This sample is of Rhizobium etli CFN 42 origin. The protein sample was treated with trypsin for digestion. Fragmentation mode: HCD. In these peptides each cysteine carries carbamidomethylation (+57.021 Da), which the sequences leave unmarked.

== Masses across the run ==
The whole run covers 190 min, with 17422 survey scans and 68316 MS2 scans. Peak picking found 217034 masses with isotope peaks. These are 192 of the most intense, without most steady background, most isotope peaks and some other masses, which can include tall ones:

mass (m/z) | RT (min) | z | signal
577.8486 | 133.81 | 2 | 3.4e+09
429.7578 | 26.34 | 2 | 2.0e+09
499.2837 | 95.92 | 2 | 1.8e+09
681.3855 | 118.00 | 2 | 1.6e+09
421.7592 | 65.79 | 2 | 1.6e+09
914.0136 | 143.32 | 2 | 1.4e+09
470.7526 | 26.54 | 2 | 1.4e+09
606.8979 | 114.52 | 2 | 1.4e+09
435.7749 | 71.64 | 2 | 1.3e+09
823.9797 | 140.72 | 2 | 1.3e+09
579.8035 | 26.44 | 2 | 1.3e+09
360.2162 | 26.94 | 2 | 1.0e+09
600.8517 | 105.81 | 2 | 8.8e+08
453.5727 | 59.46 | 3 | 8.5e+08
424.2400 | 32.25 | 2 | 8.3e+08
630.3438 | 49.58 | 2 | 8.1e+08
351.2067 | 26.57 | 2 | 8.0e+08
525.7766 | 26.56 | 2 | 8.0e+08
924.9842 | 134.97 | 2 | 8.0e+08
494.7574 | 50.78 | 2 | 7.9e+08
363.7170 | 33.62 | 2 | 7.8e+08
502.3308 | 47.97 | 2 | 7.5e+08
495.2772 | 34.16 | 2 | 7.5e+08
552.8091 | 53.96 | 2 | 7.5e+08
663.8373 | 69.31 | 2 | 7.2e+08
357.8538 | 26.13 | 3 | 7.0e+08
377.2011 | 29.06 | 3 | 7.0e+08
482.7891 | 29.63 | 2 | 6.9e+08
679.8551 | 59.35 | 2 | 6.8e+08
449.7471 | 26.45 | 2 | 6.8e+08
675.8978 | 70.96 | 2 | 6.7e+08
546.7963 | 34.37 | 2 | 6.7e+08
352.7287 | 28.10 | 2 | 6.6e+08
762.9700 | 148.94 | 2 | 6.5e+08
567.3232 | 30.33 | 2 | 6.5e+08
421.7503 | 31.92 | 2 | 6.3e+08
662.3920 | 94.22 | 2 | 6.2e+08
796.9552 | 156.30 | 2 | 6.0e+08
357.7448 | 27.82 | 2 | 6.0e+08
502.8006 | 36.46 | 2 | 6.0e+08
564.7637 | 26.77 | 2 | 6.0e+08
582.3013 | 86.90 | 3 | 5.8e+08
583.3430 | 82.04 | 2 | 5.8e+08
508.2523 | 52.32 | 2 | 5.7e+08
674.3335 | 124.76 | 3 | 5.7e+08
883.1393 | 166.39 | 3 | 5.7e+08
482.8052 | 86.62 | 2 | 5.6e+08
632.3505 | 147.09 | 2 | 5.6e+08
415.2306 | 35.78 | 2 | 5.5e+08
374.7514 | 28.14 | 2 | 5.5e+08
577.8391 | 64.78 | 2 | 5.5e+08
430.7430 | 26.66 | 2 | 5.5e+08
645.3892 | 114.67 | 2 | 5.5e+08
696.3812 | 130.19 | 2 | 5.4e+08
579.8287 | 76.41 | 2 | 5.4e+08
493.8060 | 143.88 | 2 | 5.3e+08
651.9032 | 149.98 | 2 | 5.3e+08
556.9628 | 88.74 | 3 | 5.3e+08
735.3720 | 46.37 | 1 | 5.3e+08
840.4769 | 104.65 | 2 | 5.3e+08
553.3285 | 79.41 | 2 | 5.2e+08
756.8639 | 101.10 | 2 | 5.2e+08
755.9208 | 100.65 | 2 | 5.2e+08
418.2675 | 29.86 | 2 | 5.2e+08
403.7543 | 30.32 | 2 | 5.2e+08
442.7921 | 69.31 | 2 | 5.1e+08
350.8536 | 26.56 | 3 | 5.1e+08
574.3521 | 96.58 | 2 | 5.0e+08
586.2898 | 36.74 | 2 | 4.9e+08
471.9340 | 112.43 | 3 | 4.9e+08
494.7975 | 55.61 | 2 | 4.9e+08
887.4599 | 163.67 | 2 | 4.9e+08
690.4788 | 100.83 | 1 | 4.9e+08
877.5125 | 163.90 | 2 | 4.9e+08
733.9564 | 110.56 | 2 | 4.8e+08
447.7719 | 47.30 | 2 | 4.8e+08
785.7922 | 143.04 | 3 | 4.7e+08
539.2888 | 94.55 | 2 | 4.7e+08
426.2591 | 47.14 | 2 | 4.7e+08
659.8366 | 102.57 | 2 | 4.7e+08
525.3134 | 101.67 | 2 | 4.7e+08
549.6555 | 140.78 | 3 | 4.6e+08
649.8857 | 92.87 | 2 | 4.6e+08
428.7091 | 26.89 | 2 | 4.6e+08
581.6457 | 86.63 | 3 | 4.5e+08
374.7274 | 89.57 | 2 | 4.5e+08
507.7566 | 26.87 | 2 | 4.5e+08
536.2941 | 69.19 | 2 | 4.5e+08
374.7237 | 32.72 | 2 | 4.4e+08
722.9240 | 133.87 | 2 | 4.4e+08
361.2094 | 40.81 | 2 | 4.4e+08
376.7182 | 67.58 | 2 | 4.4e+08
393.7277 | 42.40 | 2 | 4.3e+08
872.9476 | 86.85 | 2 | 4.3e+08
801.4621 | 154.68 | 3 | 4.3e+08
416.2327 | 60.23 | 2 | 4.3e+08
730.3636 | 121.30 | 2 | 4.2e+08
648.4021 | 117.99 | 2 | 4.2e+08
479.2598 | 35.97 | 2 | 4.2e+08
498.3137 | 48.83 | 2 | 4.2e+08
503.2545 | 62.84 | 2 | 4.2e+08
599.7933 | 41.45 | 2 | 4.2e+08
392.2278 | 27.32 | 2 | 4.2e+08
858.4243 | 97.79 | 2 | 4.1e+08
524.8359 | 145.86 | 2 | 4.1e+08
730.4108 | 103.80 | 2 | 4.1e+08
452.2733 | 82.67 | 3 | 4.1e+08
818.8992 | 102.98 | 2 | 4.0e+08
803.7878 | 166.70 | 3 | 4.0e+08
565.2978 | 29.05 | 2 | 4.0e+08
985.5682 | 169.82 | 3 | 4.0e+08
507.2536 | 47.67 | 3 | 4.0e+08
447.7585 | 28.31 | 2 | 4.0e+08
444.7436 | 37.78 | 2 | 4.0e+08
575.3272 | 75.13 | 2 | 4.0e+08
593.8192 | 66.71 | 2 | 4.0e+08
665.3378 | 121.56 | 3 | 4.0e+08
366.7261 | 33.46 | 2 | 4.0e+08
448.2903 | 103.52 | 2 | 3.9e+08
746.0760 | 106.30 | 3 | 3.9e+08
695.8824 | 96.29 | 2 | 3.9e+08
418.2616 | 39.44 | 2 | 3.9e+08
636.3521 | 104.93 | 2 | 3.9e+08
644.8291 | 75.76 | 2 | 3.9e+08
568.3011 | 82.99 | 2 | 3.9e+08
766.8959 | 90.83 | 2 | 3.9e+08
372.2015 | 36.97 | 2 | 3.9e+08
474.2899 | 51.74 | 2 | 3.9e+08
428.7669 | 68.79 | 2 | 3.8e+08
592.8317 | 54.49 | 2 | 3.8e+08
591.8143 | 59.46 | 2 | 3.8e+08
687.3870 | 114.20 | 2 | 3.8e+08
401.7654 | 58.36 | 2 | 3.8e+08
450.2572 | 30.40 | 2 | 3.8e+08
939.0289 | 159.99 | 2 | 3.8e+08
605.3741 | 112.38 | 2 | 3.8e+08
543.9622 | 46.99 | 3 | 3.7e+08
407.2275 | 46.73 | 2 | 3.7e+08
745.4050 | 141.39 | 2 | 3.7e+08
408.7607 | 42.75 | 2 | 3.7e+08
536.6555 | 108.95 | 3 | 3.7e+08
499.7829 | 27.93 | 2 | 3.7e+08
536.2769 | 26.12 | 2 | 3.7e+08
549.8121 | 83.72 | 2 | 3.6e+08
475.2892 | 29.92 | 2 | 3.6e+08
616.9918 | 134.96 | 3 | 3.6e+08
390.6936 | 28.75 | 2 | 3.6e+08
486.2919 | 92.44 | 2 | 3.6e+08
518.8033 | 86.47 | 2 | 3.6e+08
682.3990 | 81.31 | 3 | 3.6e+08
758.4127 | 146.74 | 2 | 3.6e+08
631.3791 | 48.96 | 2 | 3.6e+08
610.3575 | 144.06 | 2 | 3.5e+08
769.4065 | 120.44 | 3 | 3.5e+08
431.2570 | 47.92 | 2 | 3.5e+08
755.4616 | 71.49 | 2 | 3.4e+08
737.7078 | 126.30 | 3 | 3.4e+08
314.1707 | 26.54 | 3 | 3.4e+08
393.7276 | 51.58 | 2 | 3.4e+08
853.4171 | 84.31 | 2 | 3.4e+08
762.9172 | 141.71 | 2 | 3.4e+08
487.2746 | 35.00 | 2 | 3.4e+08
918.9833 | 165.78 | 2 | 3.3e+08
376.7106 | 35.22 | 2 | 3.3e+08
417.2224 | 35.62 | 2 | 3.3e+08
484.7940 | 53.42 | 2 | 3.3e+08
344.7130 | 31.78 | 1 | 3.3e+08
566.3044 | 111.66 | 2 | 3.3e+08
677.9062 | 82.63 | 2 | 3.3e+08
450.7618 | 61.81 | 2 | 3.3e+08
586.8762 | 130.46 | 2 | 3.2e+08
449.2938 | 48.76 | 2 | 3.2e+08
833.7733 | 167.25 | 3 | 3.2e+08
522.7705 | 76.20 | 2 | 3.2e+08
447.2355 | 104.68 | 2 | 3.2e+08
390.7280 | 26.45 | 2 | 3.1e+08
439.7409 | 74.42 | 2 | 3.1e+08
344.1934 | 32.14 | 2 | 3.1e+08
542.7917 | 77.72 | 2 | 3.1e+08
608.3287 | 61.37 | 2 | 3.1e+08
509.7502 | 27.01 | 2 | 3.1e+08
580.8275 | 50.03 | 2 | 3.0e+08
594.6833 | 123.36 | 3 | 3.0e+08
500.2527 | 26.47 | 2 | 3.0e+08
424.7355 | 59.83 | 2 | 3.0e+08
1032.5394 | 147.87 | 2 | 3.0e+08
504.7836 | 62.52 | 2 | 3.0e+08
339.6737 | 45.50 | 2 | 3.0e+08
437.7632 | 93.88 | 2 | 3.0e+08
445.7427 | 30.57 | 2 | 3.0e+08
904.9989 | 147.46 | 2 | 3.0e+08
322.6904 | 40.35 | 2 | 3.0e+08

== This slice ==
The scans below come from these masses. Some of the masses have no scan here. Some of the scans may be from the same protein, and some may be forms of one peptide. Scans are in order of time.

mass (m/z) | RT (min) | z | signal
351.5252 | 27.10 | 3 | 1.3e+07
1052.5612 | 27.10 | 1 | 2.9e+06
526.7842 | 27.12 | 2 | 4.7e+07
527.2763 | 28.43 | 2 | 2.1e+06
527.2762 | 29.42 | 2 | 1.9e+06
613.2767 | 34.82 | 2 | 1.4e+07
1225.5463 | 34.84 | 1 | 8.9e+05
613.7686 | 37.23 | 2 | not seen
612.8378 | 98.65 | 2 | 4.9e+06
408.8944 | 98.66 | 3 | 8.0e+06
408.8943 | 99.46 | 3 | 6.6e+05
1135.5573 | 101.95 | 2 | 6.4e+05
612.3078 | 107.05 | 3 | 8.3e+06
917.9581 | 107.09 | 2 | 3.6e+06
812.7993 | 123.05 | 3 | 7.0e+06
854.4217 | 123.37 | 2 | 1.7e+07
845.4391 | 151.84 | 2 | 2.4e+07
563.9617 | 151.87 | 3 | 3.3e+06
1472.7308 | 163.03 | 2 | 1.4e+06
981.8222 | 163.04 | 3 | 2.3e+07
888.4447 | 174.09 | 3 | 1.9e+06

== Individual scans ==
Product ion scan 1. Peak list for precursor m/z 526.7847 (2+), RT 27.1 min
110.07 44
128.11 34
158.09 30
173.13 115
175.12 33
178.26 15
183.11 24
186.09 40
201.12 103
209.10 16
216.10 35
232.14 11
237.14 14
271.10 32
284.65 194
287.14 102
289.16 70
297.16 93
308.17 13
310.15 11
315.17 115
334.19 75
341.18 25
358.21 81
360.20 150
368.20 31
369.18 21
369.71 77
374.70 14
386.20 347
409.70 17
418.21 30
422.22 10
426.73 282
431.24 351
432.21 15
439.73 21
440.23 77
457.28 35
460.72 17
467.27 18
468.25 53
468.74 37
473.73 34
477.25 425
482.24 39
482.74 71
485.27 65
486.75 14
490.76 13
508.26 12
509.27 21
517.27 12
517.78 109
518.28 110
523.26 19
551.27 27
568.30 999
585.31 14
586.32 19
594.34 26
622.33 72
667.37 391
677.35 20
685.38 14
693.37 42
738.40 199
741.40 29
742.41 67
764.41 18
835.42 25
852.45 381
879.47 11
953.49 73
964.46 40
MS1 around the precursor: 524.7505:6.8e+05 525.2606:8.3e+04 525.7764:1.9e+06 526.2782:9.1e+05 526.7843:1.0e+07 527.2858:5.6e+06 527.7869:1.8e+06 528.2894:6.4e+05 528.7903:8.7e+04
Assignments: 175.12 y1+ | 232.14 y2+ | 289.16 y3+ | 360.20 y4+ | 431.24 y5+ | 568.30 y6+ | 284.65 y6++ | 667.37 y7+ | 334.19 y7++ | 738.40 y8+ | 369.71 y8++ | 852.45 y9+ | 426.73 y9++ | 953.49 y10+ | 477.25 y10++ | 201.12 b2+ | 315.17 b3+ | 386.20 b4+ | 485.27 b5+ | 622.33 b6+ | 693.37 b7+ | 764.41 b8+ | 158.09 y1-NH3+ | 551.27 y6-NH3+ | 835.42 y9-NH3+ | 418.21 y9-NH3++ | 468.74 y10-NH3++ | 183.11 b2-H2O+ | 297.16 b3-H2O+ | 368.20 b4-H2O+ | 369.18 b4-NH3+ | 467.27 b5-H2O+ | 468.25 b5-NH3+ | 173.13 a2+ | 358.21 a4+ | 457.28 a5+ | 517.78 parent-H2O++ | 518.28 parent-NH3++ | 186.09 internal NA | 209.10 internal HA | 216.10 internal TN | 237.14 internal VH | 287.14 internal TNA | 308.17 internal AVH | 422.22 internal NAVH | 110.07 immonium H
Peptide call: VTNAVHAAGGR
Confidence: 0.99
Source protein: Glycerol trinitrate reductase protein (nerA, Q2K5Z0)

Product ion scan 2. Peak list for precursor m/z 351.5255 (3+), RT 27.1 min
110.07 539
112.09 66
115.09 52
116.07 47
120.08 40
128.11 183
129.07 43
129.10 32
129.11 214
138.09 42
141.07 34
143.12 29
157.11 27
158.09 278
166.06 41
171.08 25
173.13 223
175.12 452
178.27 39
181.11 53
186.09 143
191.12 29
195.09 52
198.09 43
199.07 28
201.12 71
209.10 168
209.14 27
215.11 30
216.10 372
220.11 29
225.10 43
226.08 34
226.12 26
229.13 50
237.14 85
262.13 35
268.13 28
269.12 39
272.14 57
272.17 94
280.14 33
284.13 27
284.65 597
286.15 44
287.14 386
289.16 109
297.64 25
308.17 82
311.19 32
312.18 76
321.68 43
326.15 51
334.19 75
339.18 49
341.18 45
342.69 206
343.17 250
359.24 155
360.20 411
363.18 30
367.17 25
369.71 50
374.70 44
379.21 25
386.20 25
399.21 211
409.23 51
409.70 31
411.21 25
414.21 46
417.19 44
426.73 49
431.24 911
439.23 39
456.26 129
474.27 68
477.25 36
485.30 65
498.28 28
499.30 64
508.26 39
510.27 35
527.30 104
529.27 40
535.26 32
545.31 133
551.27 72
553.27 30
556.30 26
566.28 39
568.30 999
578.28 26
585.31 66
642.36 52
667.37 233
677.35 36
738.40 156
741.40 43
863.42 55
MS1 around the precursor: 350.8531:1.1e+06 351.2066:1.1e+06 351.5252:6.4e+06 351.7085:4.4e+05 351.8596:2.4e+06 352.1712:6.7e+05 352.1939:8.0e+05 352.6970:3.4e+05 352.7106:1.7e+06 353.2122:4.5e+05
Same neutral mass as scan 1, at another charge and at about the same time. Recurring here: scan 1's y6+, y6++, y7+, y7++, y8+, y8++, y9++ and y10++.
Assignments: 175.12 y1+ | 289.16 y3+ | 360.20 y4+ | 431.24 y5+ | 568.30 y6+ | 284.65 y6++ | 667.37 y7+ | 334.19 y7++ | 738.40 y8+ | 369.71 y8++ | 426.73 y9++ | 477.25 y10++ | 201.12 b2+ | 386.20 b4+ | 157.11 y1-H2O+ | 158.09 y1-NH3+ | 215.11 y2-NH3+ | 272.14 y3-NH3+ | 343.17 y4-NH3+ | 414.21 y5-NH3+ | 551.27 y6-NH3+ | 173.13 a2+ | 129.07 internal AG | 181.11 internal HA-CO | 186.09 internal NA | 198.09 internal TN-H2O | 209.10 internal HA | 209.14 internal VH-CO | 216.10 internal TN | 237.14 internal VH | 269.12 internal TNA-H2O | 280.14 internal HAA | 287.14 internal TNA | 308.17 internal AVH | 379.21 internal AVHA | 110.07 immonium H | 112.09 immonium R-NH3
Peptide call: VTNAVHAAGGR
Confidence: 0.99
Source protein: Glycerol trinitrate reductase protein (nerA, Q2K5Z0)
Another precursor seems to contribute: ATHGVSVSHR/3 at m/z 350.85, with 312.18 y2+ | 367.17 b4+ | 399.21 y3+ | 498.28 y4+ | 553.27 b6+ | 585.31 y5+ | 741.40 y7+

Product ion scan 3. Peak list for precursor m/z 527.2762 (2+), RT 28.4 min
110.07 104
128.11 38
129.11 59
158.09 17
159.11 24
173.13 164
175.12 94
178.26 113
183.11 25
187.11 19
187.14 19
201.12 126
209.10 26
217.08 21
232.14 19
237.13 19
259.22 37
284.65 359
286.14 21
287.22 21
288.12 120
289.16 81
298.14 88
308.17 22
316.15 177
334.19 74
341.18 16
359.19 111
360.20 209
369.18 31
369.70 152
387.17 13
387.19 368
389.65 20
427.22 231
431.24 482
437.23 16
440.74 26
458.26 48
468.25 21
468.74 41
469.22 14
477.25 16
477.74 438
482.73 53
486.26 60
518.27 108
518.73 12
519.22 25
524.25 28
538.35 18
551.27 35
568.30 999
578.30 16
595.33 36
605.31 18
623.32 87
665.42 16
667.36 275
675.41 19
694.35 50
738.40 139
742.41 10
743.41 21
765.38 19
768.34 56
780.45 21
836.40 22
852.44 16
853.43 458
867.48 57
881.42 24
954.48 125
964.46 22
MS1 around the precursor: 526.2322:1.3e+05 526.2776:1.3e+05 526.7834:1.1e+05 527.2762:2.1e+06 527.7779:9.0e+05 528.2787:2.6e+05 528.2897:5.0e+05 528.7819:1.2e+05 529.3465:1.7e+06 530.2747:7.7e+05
Compared with scan 1, this peptide measures about 0.98 Da heavier. The peaks in common include scan 1's y4+, y5+, y6+, y6++, y7+, y7++, y8+ and y8++. Moved by the same mass: that scan's b3+ to 316.15, b4+ to 387.19, b5+ to 486.26, b6+ to 623.32, b7+ to 694.35.
Assignments: 175.12 y1+ | 232.14 y2+ | 289.16 y3+ | 360.20 y4+ | 431.24 y5+ | 568.30 y6+ | 284.65 y6++ | 667.36 y7+ | 334.19 y7++ | 738.40 y8+ | 369.70 y8++ | 853.43 y9+ | 427.22 y9++ | 954.48 y10+ | 477.74 y10++ | 201.12 b2+ | 316.15 b3+ | 387.19 b4+ | 486.26 b5+ | 623.32 b6+ | 694.35 b7+ | 765.38 b8+ | 158.09 y1-NH3+ | 551.27 y6-NH3+ | 836.40 y9-NH3+ | 468.74 y10-H2O++ | 183.11 b2-H2O+ | 298.14 b3-H2O+ | 369.18 b4-H2O+ | 468.25 b5-H2O+ | 605.31 b6-H2O+ | 173.13 a2+ | 359.19 a4+ | 458.26 a5+ | 518.27 parent-H2O++ | 209.10 internal HA | 217.08 internal TN[Deamidated] | 237.13 internal VH | 286.14 internal N[Deamidated]AV | 288.12 internal TN[Deamidated]A | 308.17 internal AVH | 110.07 immonium H
Peptide call: VTN[Deamidated]AVHAAGGR
Confidence: 0.99
Source protein: Glycerol trinitrate reductase protein (nerA, Q2K5Z0)

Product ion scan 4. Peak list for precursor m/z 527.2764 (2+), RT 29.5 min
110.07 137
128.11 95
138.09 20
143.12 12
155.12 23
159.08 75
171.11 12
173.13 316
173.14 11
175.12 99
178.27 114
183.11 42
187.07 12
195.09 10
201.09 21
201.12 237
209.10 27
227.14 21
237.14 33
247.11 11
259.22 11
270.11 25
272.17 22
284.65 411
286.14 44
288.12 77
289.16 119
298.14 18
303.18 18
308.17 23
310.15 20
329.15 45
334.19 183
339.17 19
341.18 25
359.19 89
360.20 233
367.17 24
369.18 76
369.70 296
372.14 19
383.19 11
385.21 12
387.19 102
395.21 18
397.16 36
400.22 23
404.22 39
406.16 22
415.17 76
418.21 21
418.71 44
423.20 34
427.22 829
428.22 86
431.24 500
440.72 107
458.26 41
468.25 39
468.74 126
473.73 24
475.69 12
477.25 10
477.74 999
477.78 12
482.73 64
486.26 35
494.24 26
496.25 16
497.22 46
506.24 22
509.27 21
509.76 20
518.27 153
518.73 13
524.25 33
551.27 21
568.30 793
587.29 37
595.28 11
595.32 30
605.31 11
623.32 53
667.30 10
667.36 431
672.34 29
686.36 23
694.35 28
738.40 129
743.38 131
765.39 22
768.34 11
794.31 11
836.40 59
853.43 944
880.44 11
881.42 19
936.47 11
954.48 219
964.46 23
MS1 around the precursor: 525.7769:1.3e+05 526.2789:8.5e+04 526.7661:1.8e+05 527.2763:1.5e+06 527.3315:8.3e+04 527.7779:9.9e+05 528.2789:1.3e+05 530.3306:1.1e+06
Same precursor as scan 3. The peaks in common include scan 3's y7+, y7++, y8+, y8++, y9+, y9++, y10+ and y10++.
Assignments: 175.12 y1+ | 289.16 y3+ | 360.20 y4+ | 431.24 y5+ | 568.30 y6+ | 284.65 y6++ | 667.36 y7+ | 334.19 y7++ | 738.40 y8+ | 369.70 y8++ | 853.43 y9+ | 427.22 y9++ | 954.48 y10+ | 477.74 y10++ | 201.12 b2+ | 387.19 b4+ | 486.26 b5+ | 623.32 b6+ | 694.35 b7+ | 765.39 b8+ | 551.27 y6-NH3+ | 836.40 y9-NH3+ | 418.71 y9-NH3++ | 936.47 y10-H2O+ | 468.74 y10-H2O++ | 183.11 b2-H2O+ | 298.14 b3-H2O+ | 369.18 b4-H2O+ | 468.25 b5-H2O+ | 605.31 b6-H2O+ | 339.17 b7-NH3++ | 173.13 a2+ | 359.19 a4+ | 458.26 a5+ | 595.32 a6+ | 518.27 parent-H2O++ | 143.12 internal AV-CO | 159.08 internal N[Deamidated]A-CO | 171.11 internal AV | 187.07 internal N[Deamidated]A | 209.10 internal HA | 237.14 internal VH | 270.11 internal TN[Deamidated]A-H2O | 286.14 internal N[Deamidated]AV | 288.12 internal TN[Deamidated]A | 308.17 internal AVH | 423.20 internal N[Deamidated]AVH | 110.07 immonium H
Peptide call: VTN[Deamidated]AVHAAGGR
Confidence: 0.99
Source protein: Glycerol trinitrate reductase protein (nerA, Q2K5Z0)

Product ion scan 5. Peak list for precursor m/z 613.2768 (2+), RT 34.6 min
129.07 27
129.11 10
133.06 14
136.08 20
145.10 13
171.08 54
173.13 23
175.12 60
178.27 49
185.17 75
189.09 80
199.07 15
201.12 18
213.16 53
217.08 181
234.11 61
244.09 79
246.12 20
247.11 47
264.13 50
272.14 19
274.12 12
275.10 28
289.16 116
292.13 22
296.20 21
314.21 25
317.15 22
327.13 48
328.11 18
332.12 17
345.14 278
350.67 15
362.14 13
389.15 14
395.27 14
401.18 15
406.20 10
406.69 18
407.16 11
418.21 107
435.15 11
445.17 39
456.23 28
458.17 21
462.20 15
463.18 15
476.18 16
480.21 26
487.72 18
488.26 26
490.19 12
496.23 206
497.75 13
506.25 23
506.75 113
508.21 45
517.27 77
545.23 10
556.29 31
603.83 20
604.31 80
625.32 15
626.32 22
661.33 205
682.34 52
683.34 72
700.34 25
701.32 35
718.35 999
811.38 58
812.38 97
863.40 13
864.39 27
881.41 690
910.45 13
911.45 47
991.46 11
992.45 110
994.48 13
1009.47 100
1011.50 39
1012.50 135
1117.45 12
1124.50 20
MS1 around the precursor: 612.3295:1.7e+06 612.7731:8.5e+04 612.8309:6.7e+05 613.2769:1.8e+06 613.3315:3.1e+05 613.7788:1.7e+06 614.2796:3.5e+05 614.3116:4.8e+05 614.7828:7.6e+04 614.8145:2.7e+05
Assignments: 175.12 y1+ | 289.16 y2+ | 418.21 y3+ | 517.27 y4+ | 604.31 y5+ | 661.33 y6+ | 718.35 y7+ | 881.41 y8+ | 1009.47 y9+ | 1124.50 y10+ | 217.08 b2+ | 345.14 b3+ | 508.21 b4+ | 272.14 y2-NH3+ | 401.18 y3-NH3+ | 700.34 y7-H2O+ | 701.32 y7-NH3+ | 350.67 y7-H2O++ | 863.40 y8-H2O+ | 864.39 y8-NH3+ | 991.46 y9-H2O+ | 992.45 y9-NH3+ | 496.23 y9-H2O++ | 199.07 b2-H2O+ | 327.13 b3-H2O+ | 328.11 b3-NH3+ | 490.19 b4-H2O+ | 189.09 a2+ | 317.15 a3+ | 480.21 a4+ | 244.09 internal DQ | 264.13 internal QY-CO | 292.13 internal QY | 407.16 internal DQY | 136.08 immonium Y
Peptide call: TDQYGGSVENR
Confidence: 0.99
Source protein: Glycerol trinitrate reductase protein (nerA, Q2K5Z0)
Another precursor seems to contribute: LVTVEGHGNAAR/2 at m/z 612.33, with 213.16 b2+ | 314.21 b3+ | 488.26 y5+ | 625.32 y6+ | 682.34 y7+ | 811.38 y8+ | 910.45 y9+ | 1011.50 y10+

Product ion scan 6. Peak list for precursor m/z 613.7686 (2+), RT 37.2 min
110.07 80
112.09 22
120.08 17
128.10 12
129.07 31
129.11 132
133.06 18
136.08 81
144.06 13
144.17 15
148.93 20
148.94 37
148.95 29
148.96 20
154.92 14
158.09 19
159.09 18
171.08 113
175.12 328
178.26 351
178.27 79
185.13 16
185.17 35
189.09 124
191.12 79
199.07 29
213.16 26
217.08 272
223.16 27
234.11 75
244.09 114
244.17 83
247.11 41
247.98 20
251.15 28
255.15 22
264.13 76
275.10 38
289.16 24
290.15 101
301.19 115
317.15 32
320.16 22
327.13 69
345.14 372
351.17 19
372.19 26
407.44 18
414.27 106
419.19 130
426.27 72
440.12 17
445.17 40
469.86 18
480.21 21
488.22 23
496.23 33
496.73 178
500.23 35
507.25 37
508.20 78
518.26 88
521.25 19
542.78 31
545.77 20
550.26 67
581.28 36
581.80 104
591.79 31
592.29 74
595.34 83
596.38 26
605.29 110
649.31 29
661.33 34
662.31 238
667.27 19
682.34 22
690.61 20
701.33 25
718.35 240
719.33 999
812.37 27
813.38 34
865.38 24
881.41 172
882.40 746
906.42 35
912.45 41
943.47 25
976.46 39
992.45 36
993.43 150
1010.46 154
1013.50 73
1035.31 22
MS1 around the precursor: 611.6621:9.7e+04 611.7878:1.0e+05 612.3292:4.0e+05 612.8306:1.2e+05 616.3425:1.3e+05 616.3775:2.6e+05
Compared with scan 5, the neutral mass is about 0.98 Da heavier. Recurring here: that scan's b2+, b3+, b4+ and y1+. Moved by the same mass: that scan's y2+ to 290.15, y3+ to 419.19, y4+ to 518.26, y5+ to 605.29, y6+ to 662.31.
Assignments: 175.12 y1+ | 290.15 y2+ | 419.19 y3+ | 518.26 y4+ | 605.29 y5+ | 662.31 y6+ | 719.33 y7+ | 882.40 y8+ | 1010.46 y9+ | 217.08 b2+ | 345.14 b3+ | 508.20 b4+ | 158.09 y1-NH3+ | 701.33 y7-H2O+ | 351.17 y7-H2O++ | 992.45 y9-H2O+ | 993.43 y9-NH3+ | 496.73 y9-H2O++ | 199.07 b2-H2O+ | 327.13 b3-H2O+ | 189.09 a2+ | 317.15 a3+ | 480.21 a4+ | 244.09 internal DQ | 112.09 immonium R-NH3 | 136.08 immonium Y
Peptide call: TDQYGGSVEN[Deamidated]R
Confidence: 0.99
Source protein: Glycerol trinitrate reductase protein (nerA, Q2K5Z0)

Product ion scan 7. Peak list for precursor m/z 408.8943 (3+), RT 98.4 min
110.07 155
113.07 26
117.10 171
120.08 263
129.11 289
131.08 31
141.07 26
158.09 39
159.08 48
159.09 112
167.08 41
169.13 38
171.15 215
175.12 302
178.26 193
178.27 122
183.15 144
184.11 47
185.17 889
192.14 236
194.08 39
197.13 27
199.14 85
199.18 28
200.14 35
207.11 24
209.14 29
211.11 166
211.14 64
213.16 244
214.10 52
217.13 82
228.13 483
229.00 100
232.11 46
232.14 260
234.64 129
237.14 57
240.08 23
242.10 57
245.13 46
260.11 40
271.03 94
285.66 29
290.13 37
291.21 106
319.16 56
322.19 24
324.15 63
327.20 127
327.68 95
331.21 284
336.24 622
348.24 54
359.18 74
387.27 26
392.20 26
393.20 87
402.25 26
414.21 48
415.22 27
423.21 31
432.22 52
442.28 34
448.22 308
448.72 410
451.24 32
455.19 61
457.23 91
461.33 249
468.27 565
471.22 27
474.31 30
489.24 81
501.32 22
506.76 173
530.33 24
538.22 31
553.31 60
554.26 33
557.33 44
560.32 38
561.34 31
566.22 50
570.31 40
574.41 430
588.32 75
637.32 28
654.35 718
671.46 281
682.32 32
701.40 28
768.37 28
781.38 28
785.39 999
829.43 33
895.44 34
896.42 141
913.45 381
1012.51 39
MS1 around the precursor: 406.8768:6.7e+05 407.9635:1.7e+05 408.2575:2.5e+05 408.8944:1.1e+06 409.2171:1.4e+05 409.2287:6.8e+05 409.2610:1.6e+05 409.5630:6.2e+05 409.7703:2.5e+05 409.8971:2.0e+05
Assignments: 175.12 y1+ | 232.14 y2+ | 331.21 y3+ | 468.27 y4+ | 234.64 y4++ | 654.35 y5+ | 327.68 y5++ | 785.39 y6+ | 393.20 y6++ | 913.45 y7+ | 457.23 y7++ | 1012.51 y8+ | 506.76 y8++ | 213.16 b2+ | 158.09 y1-NH3+ | 451.24 y4-NH3+ | 637.32 y5-NH3+ | 319.16 y5-NH3++ | 768.37 y6-NH3+ | 896.42 y7-NH3+ | 448.72 y7-NH3++ | 185.17 a2+ | 171.15 internal VV-CO | 199.14 internal VV | 200.14 internal VQ-CO | 209.14 internal HV-CO | 228.13 internal VQ | 232.11 internal QM-CO | 237.14 internal HV | 260.11 internal QM | 324.15 internal WH | 327.20 internal VVQ | 359.18 internal VQM | 423.21 internal WHV | 455.19 internal MWH | 554.26 internal MWHV | 110.07 immonium H | 159.09 immonium W
Peptide call: IVVQMWHVGR
Confidence: 0.99
Source protein: Glycerol trinitrate reductase protein (nerA, Q2K5Z0)

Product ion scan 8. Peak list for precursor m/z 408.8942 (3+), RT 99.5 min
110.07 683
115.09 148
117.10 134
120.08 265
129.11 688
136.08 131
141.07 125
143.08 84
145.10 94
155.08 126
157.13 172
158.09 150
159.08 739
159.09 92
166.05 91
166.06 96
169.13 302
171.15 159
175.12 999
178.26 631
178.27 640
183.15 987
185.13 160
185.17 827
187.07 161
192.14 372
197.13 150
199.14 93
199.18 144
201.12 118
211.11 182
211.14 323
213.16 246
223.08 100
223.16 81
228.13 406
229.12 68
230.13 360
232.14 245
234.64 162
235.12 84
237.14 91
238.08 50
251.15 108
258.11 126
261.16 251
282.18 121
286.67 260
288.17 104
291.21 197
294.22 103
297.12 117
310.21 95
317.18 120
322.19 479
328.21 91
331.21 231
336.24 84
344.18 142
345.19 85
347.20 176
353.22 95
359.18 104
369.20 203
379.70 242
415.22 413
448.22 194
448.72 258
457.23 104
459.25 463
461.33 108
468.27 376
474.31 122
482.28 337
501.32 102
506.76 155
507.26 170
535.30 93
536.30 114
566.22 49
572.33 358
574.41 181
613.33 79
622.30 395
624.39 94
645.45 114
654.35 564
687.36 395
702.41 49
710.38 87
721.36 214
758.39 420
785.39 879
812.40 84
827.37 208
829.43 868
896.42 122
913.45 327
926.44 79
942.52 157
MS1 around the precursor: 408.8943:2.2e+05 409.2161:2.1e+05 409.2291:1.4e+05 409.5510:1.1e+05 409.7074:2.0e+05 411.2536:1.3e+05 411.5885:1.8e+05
The same precursor as scan 7. Recurring here: that scan's y3+, y4+, y4++, y5+, y6+, y7+, y7++ and y8++.
Assignments: 175.12 y1+ | 232.14 y2+ | 331.21 y3+ | 468.27 y4+ | 234.64 y4++ | 654.35 y5+ | 785.39 y6+ | 913.45 y7+ | 457.23 y7++ | 506.76 y8++ | 213.16 b2+ | 158.09 y1-NH3+ | 896.42 y7-NH3+ | 448.72 y7-NH3++ | 294.22 b3-H2O+ | 185.17 a2+ | 359.18 internal VQM | 110.07 immonium H | 159.09 immonium W | 507.26 y8++ M+1
Peptide call: IVVQMWHVGR
Confidence: 0.99
Source protein: Glycerol trinitrate reductase protein (nerA, Q2K5Z0)

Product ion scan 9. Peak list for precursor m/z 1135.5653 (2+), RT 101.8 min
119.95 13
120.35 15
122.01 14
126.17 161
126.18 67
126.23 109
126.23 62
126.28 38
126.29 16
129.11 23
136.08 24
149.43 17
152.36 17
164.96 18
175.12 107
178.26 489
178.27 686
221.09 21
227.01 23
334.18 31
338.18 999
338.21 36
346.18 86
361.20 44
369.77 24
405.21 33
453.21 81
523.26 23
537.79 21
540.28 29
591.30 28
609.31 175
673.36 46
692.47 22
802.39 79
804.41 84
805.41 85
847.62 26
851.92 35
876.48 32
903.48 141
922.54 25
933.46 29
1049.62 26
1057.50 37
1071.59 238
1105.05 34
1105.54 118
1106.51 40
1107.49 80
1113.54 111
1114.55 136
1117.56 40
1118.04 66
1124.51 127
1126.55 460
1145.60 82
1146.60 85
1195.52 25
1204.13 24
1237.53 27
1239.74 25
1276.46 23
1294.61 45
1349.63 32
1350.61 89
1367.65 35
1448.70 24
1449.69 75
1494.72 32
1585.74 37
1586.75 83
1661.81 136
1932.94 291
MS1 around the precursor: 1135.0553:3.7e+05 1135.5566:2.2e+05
Assignments: 175.12 y1+ | 338.18 y2+ | 453.21 y3+ | 609.31 y4+ | 1124.51 y10+ | 221.09 b2+ | 334.18 b3+ | 405.21 b4+ | 804.41 b7+ | 903.48 b8+ | 1145.60 b10+ | 591.30 y4-H2O+ | 1106.51 y10-H2O+ | 1107.49 y10-NH3+ | 1349.63 y12-NH3+ | 1448.70 y13-NH3+ | 1585.74 y14-NH3+ | 1126.55 parent-NH3++ | 136.08 immonium Y | 805.41 b7+ M+1 | 1146.60 b10+ M+1 | 1586.75 y14-NH3+ M+1
Peptide call: YGLAYVHVIEGQTGGDRDYR picked at isotope +1
Confidence: 0.90
Source protein: Glycerol trinitrate reductase protein (nerA, Q2K5Z0)

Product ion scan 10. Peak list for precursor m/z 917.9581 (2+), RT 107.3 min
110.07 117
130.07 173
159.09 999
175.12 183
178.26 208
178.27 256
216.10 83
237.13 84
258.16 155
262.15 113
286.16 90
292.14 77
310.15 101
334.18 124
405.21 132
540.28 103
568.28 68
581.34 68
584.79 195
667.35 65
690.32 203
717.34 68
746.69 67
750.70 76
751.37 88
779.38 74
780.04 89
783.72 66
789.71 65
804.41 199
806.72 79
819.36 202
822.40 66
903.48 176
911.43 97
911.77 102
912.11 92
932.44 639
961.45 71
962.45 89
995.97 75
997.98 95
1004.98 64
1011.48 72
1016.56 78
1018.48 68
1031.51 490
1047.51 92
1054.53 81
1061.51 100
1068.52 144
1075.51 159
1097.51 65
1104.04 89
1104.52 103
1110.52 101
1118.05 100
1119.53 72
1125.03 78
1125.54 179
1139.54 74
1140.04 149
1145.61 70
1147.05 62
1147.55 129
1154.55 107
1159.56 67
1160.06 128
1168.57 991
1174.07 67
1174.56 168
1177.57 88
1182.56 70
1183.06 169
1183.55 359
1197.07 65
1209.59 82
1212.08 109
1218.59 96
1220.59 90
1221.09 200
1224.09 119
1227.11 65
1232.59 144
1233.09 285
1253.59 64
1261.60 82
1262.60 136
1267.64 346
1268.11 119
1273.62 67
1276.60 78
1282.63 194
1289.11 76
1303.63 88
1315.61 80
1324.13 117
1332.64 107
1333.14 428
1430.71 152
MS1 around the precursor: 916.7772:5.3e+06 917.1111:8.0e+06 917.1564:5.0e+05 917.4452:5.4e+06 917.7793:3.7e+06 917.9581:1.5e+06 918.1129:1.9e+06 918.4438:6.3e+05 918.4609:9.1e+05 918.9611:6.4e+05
Assignments: 175.12 y1+ | 690.32 y7+ | 819.36 y8+ | 932.44 y9+ | 1031.51 y10+ | 1168.57 y11+ | 584.79 y11++ | 1267.64 y12+ | 1430.71 y13+ | 751.37 y14++ | 334.18 b3+ | 405.21 b4+ | 568.28 b5+ | 667.35 b6+ | 804.41 b7+ | 903.48 b8+ | 1016.56 b9+ | 822.40 b16-NH3++ | 540.28 a5+ | 216.10 internal TGG | 110.07 immonium H
Peptide call: YGLAYVHVIEGQTGGDR
Confidence: 0.99
Source protein: Glycerol trinitrate reductase protein (nerA, Q2K5Z0)

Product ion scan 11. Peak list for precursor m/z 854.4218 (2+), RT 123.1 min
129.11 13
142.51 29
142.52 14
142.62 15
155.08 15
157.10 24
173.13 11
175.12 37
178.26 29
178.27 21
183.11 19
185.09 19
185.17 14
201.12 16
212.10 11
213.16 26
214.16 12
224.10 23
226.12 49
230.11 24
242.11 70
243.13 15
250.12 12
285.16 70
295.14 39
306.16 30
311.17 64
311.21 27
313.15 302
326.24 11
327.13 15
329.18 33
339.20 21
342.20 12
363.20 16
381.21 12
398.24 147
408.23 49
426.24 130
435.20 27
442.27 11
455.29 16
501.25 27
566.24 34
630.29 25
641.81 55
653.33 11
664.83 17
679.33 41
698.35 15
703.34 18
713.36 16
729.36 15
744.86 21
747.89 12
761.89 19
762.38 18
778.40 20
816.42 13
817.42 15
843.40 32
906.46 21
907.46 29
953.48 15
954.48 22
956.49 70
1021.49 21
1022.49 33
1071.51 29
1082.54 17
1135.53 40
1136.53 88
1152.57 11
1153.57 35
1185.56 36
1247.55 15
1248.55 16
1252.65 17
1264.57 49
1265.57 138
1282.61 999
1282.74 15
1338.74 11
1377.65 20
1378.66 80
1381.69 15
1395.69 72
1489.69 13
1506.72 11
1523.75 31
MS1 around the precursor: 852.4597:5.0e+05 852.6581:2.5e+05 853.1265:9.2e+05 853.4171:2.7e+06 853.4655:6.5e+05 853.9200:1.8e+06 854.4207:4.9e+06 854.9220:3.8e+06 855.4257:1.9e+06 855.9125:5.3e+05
Assignments: 175.12 y1+ | 501.25 y3+ | 630.29 y4+ | 729.36 y5+ | 843.40 y6+ | 956.49 y7+ | 1071.51 y8+ | 1185.56 y9+ | 1282.61 y10+ | 641.81 y10++ | 1395.69 y11+ | 698.35 y11++ | 1523.75 y13+ | 762.38 y13++ | 185.09 b2+ | 242.11 b3+ | 313.15 b4+ | 426.24 b5+ | 1265.57 y10-NH3+ | 1378.66 y11-NH3+ | 1506.72 y13-NH3+ | 224.10 b3-H2O+ | 295.14 b4-H2O+ | 408.23 b5-H2O+ | 157.10 a2+ | 285.16 a4+ | 398.24 a5+ | 155.08 internal PG | 212.10 internal PN | 226.12 internal PGA | 327.13 internal PND | 339.20 internal PGAI | 653.33 internal PNDLNV
Peptide call: SPGAIPNDLNVEYYR
Confidence: 0.99
Source protein: Glycerol trinitrate reductase protein (nerA, Q2K5Z0)
Another precursor seems to contribute: VTQLENDQVLMEMR/2 at m/z 853.42, with 201.12 b2+ | 306.16 y2+ | 329.18 b3+ | 435.20 y3+ | 442.27 b4+ | 566.24 y4+ | 679.33 y5+ | 778.40 y6+ | 906.46 y7+ | 1021.49 y8+ | 1135.53 y9+ | 1264.57 y10+ | 1377.65 y11+

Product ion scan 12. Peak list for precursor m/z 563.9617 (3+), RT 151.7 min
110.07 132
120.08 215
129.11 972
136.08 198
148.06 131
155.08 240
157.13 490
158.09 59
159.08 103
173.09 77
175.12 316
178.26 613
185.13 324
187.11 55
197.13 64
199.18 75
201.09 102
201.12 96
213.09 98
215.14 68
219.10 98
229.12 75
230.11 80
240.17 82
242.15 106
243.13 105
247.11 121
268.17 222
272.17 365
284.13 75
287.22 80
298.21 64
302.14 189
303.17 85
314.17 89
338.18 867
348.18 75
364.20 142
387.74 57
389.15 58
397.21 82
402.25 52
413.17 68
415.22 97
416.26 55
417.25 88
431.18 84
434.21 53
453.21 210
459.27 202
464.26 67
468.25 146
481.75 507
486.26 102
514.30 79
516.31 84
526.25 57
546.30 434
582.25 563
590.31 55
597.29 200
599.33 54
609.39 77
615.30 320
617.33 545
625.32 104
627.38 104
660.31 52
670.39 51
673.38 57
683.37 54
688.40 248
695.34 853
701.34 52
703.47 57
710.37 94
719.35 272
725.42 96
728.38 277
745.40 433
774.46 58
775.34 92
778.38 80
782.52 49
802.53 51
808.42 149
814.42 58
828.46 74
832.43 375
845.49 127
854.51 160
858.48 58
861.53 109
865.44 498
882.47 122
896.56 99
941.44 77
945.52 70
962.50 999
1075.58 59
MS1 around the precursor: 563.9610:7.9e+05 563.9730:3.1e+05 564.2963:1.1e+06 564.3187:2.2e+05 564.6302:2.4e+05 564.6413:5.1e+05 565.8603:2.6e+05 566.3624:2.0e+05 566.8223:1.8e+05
Assignments: 175.12 y1+ | 338.18 y2+ | 453.21 y3+ | 582.25 y4+ | 695.34 y5+ | 348.18 y5++ | 808.42 y6+ | 865.44 y7+ | 962.50 y8+ | 481.75 y8++ | 1075.58 y9+ | 185.13 b2+ | 314.17 b3+ | 415.22 b4+ | 486.26 b5+ | 615.30 b6+ | 882.47 b9+ | 158.09 y1-NH3+ | 397.21 b4-H2O+ | 468.25 b5-H2O+ | 597.29 b6-H2O+ | 710.37 b7-H2O+ | 157.13 a2+ | 155.08 internal PG | 173.09 internal TA | 201.09 internal AE | 215.14 internal LE-CO | 243.13 internal LE | 268.17 internal IPG | 284.13 internal ETA-H2O | 302.14 internal ETA | 431.18 internal ETAE | 625.32 internal PGIIED | 136.08 immonium Y
Peptide call: ALETAEIPGIIEDYR
Confidence: 0.99
Source protein: Glycerol trinitrate reductase protein (nerA, Q2K5Z0)

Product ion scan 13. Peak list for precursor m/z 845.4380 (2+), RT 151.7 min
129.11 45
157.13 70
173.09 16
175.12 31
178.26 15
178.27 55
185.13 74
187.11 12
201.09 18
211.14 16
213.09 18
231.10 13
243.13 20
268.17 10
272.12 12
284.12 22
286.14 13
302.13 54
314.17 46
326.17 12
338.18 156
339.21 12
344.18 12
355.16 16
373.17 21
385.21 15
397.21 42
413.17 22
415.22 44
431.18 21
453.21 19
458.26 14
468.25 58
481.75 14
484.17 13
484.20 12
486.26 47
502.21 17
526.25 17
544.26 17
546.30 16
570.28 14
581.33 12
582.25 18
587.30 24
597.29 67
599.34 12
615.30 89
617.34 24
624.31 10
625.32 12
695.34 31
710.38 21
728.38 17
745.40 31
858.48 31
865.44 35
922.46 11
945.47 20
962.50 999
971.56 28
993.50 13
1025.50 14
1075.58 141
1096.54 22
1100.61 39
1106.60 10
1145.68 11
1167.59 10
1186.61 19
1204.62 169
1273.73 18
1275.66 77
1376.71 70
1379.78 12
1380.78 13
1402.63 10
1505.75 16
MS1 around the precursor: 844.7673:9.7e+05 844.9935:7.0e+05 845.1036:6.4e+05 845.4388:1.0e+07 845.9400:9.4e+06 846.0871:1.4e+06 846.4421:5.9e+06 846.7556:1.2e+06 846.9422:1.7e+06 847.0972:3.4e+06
The same neutral mass as scan 12, in a different charge state and at about the same time. Recurring here: scan 12's y2+, y3+, y4+, y5+, y7+, y8+, y8++ and y9+.
Assignments: 175.12 y1+ | 338.18 y2+ | 453.21 y3+ | 582.25 y4+ | 695.34 y5+ | 865.44 y7+ | 962.50 y8+ | 481.75 y8++ | 1075.58 y9+ | 1204.62 y10+ | 1275.66 y11+ | 1376.71 y12+ | 1505.75 y13+ | 185.13 b2+ | 314.17 b3+ | 415.22 b4+ | 486.26 b5+ | 615.30 b6+ | 728.38 b7+ | 945.47 y8-NH3+ | 1186.61 y10-H2O+ | 397.21 b4-H2O+ | 468.25 b5-H2O+ | 597.29 b6-H2O+ | 710.38 b7-H2O+ | 157.13 a2+ | 458.26 a5+ | 587.30 a6+ | 173.09 internal TA | 201.09 internal AE | 211.14 internal IP | 213.09 internal ET-H2O | 231.10 internal ET | 243.13 internal LE | 268.17 internal IPG | 284.12 internal ETA-H2O | 302.13 internal ETA | 326.17 internal LET-H2O | 344.18 internal LET | 431.18 internal ETAE | 625.32 internal PGIIED
Peptide call: ALETAEIPGIIEDYR
Confidence: 0.99
Source protein: Glycerol trinitrate reductase protein (nerA, Q2K5Z0)

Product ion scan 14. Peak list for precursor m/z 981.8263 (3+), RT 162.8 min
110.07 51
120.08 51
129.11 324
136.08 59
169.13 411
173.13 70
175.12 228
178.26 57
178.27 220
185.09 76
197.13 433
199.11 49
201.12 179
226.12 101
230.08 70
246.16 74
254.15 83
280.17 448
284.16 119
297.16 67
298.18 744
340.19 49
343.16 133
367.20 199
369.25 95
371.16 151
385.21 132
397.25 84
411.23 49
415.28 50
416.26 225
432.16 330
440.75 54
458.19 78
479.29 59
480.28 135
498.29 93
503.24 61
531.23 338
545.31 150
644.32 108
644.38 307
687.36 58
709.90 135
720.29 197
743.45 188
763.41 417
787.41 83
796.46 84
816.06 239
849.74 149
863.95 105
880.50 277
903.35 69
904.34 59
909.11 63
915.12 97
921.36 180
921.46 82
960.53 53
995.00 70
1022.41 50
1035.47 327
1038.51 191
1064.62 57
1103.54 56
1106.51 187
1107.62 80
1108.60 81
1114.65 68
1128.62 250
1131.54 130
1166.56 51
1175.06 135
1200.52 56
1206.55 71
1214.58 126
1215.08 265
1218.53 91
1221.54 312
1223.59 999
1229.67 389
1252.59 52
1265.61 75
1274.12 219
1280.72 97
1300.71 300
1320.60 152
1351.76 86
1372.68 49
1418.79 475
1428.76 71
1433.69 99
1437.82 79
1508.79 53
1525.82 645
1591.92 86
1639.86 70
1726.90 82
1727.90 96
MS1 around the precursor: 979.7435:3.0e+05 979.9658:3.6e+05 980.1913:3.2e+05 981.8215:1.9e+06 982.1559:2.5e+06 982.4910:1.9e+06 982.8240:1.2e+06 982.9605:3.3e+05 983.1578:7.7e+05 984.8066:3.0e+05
Assignments: 175.12 y1+ | 246.16 y2+ | 416.26 y4+ | 545.31 y5+ | 644.38 y6+ | 743.45 y7+ | 880.50 y8+ | 440.75 y8++ | 1128.62 y10+ | 1229.67 y11+ | 1300.71 y12+ | 1428.76 y13+ | 1525.82 y14+ | 763.41 y14++ | 1639.86 y15+ | 1726.90 y16+ | 863.95 y16++ | 921.46 y17++ | 995.00 y18++ | 1038.51 y19++ | 1131.54 y21++ | 1175.06 y22++ | 1223.59 y23++ | 1274.12 y24++ | 915.12 y26+++ | 201.12 b2+ | 298.18 b3+ | 397.25 b4+ | 498.29 b5+ | 1508.79 y14-NH3+ | 1214.58 y23-H2O++ | 1215.08 y23-NH3++ | 1265.61 y24-NH3++ | 280.17 b3-H2O+ | 480.28 b5-H2O+ | 173.13 a2+ | 369.25 a4+ | 169.13 internal PV-CO | 185.09 internal SP | 197.13 internal PV | 199.11 internal TP | 226.12 internal PQ | 284.16 internal SPV | 297.16 internal PQA | 343.16 internal TPSG | 371.16 internal PSGE | 385.21 internal SPVT | 458.19 internal PSGES | 110.07 immonium H | 120.08 immonium F | 1727.90 y16+ M+1
Peptide call: ISPVTPSGESFDSNPQATFTHVVEGLAR
Confidence: 0.99
Source protein: Glycerol trinitrate reductase protein (nerA, Q2K5Z0)

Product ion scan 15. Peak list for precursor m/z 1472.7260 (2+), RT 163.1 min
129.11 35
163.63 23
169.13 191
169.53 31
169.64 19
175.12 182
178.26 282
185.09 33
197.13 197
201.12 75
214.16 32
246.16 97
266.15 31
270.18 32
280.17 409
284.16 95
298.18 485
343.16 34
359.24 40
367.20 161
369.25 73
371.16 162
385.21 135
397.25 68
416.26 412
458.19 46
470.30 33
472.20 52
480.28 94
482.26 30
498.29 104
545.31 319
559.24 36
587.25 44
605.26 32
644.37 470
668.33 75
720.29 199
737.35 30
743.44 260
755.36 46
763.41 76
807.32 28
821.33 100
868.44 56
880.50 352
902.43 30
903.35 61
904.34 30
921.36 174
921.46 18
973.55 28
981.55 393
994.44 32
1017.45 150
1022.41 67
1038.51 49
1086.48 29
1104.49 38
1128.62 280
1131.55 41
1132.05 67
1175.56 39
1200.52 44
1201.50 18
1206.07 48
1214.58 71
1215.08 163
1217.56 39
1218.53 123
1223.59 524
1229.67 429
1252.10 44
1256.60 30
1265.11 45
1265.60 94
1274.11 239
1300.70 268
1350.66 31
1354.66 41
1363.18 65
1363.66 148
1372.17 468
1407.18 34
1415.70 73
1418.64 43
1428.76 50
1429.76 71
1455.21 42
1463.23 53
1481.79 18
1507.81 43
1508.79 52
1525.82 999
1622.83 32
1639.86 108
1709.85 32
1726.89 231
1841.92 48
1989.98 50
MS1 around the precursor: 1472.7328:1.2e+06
Assignments: 175.12 y1+ | 246.16 y2+ | 359.24 y3+ | 416.26 y4+ | 545.31 y5+ | 644.37 y6+ | 743.44 y7+ | 880.50 y8+ | 981.55 y9+ | 1128.62 y10+ | 1229.67 y11+ | 1300.70 y12+ | 1428.76 y13+ | 1525.82 y14+ | 763.41 y14++ | 1639.86 y15+ | 1726.89 y16+ | 1841.92 y17+ | 921.46 y17++ | 1038.51 y19++ | 1131.55 y21++ | 1223.59 y23++ | 1274.11 y24++ | 1372.17 y26++ | 1415.70 y27++ | 201.12 b2+ | 298.18 b3+ | 397.25 b4+ | 498.29 b5+ | 868.44 b9+ | 1418.64 b14+ | 1507.81 y14-H2O+ | 1508.79 y14-NH3+ | 1622.83 y15-NH3+ | 1709.85 y16-NH3+ | 1214.58 y23-H2O++ | 1215.08 y23-NH3++ | 1265.11 y24-H2O++ | 1265.60 y24-NH3++ | 1363.18 y26-H2O++ | 1363.66 y26-NH3++ | 1407.18 y27-NH3++ | 280.17 b3-H2O+ | 480.28 b5-H2O+ | 270.18 a3+ | 369.25 a4+ | 470.30 a5+ | 1463.23 parent-H2O++ | 169.13 internal PV-CO | 185.09 internal SP | 197.13 internal PV | 266.15 internal SPV-H2O | 284.16 internal SPV | 343.16 internal TPSG | 371.16 internal PSGE | 385.21 internal SPVT | 458.19 internal PSGES | 482.26 internal PVTPS | 605.26 internal PSGESF | 1132.05 y21++ M+1 | 1429.76 y13+ M+1
Peptide call: ISPVTPSGESFDSNPQATFTHVVEGLAR picked at isotope +1
Confidence: 0.99
Source protein: Glycerol trinitrate reductase protein (nerA, Q2K5Z0)

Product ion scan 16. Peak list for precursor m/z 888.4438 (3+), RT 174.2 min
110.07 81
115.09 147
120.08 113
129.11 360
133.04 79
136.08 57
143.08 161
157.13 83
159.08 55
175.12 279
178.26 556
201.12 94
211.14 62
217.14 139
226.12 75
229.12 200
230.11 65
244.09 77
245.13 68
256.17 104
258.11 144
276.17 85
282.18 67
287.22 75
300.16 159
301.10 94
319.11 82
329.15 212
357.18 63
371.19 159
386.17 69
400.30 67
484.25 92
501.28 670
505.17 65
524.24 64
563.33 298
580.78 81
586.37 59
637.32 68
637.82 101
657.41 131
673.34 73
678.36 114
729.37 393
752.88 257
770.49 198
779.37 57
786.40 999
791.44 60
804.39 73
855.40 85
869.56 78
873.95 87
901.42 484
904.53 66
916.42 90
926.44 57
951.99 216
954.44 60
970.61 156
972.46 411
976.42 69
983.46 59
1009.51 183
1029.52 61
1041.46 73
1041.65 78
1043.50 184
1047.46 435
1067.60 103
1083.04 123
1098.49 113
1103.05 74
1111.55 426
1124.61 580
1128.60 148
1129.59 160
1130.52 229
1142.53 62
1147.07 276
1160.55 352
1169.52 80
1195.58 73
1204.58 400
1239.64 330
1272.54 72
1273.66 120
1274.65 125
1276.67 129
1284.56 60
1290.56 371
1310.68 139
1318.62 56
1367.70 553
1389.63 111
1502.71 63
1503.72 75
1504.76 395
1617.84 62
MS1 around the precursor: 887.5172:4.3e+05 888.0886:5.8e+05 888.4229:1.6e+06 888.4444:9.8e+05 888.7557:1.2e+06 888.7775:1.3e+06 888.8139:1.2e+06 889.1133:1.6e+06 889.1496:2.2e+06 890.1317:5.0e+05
Assignments: 175.12 y1+ | 563.33 y4+ | 678.36 y5+ | 791.44 y6+ | 904.53 y7+ | 1067.60 y8+ | 1124.61 y9+ | 1239.64 y10+ | 1310.68 y11+ | 1367.70 y12+ | 1504.76 y13+ | 752.88 y13++ | 1617.84 y14+ | 873.95 y15++ | 951.99 y17++ | 1009.51 y18++ | 1083.04 y19++ | 1111.55 y20++ | 1147.07 y21++ | 1204.58 y22++ | 143.08 b2+ | 256.17 b3+ | 371.19 b4+ | 1103.05 y20-NH3++ | 1195.58 y22-H2O++ | 115.09 a2+ | 244.09 internal DAG | 300.16 internal AID | 357.18 internal IDQ | 110.07 immonium H | 120.08 immonium F | 136.08 immonium Y
Peptide call: AAIDAGFDGVEIHGAN[Deamidated]GYLIDQFIR
Confidence: 0.50
Close rivals: AAIDAGFDGVEIHGAN[Deamidated]GYLLDQFIR (prob. 0.50)
Mass alone cannot separate the I and L versions.
Source protein: Glycerol trinitrate reductase protein (nerA, Q2K5Z0)

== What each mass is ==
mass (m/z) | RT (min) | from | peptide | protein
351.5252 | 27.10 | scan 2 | VTNAVHAAGGR | nerA
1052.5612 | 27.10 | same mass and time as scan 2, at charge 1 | VTNAVHAAGGR | nerA
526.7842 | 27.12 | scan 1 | VTNAVHAAGGR | nerA
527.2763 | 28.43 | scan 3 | VTN[Deamidated]AVHAAGGR | nerA
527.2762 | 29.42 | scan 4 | VTN[Deamidated]AVHAAGGR | nerA
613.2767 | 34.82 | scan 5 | TDQYGGSVENR | nerA
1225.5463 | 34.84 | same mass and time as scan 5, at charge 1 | TDQYGGSVENR | nerA
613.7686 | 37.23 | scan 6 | TDQYGGSVEN[Deamidated]R | nerA
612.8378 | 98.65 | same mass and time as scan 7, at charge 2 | IVVQMWHVGR | nerA
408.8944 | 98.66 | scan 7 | IVVQMWHVGR | nerA
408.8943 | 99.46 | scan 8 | IVVQMWHVGR | nerA
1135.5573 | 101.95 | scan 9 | YGLAYVHVIEGQTGGDRDYR picked at isotope +1 | nerA
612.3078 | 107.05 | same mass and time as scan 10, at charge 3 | YGLAYVHVIEGQTGGDR | nerA
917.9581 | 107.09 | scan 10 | YGLAYVHVIEGQTGGDR | nerA
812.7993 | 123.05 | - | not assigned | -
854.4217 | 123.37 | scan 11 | SPGAIPNDLNVEYYR | nerA
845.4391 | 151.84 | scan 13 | ALETAEIPGIIEDYR | nerA
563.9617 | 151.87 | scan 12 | ALETAEIPGIIEDYR | nerA
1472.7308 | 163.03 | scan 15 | ISPVTPSGESFDSNPQATFTHVVEGLAR picked at isotope +1 | nerA
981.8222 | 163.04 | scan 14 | ISPVTPSGESFDSNPQATFTHVVEGLAR | nerA
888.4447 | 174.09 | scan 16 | AAIDAGFDGVEIHGAN[Deamidated]GYLIDQFIR (I or L uncertain) | nerA

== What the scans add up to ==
- Scans 1, 2, 3, 4, 5, 6, 7, 8, 9, 10, 11, 12, 13, 14, 15 and 16: 9 peptides of Glycerol trinitrate reductase protein (nerA, Q2K5Z0). These scans cover residues 58-72, 112-132, 176-190, 195-219, 226-236 and 260-307 of its 403 residues.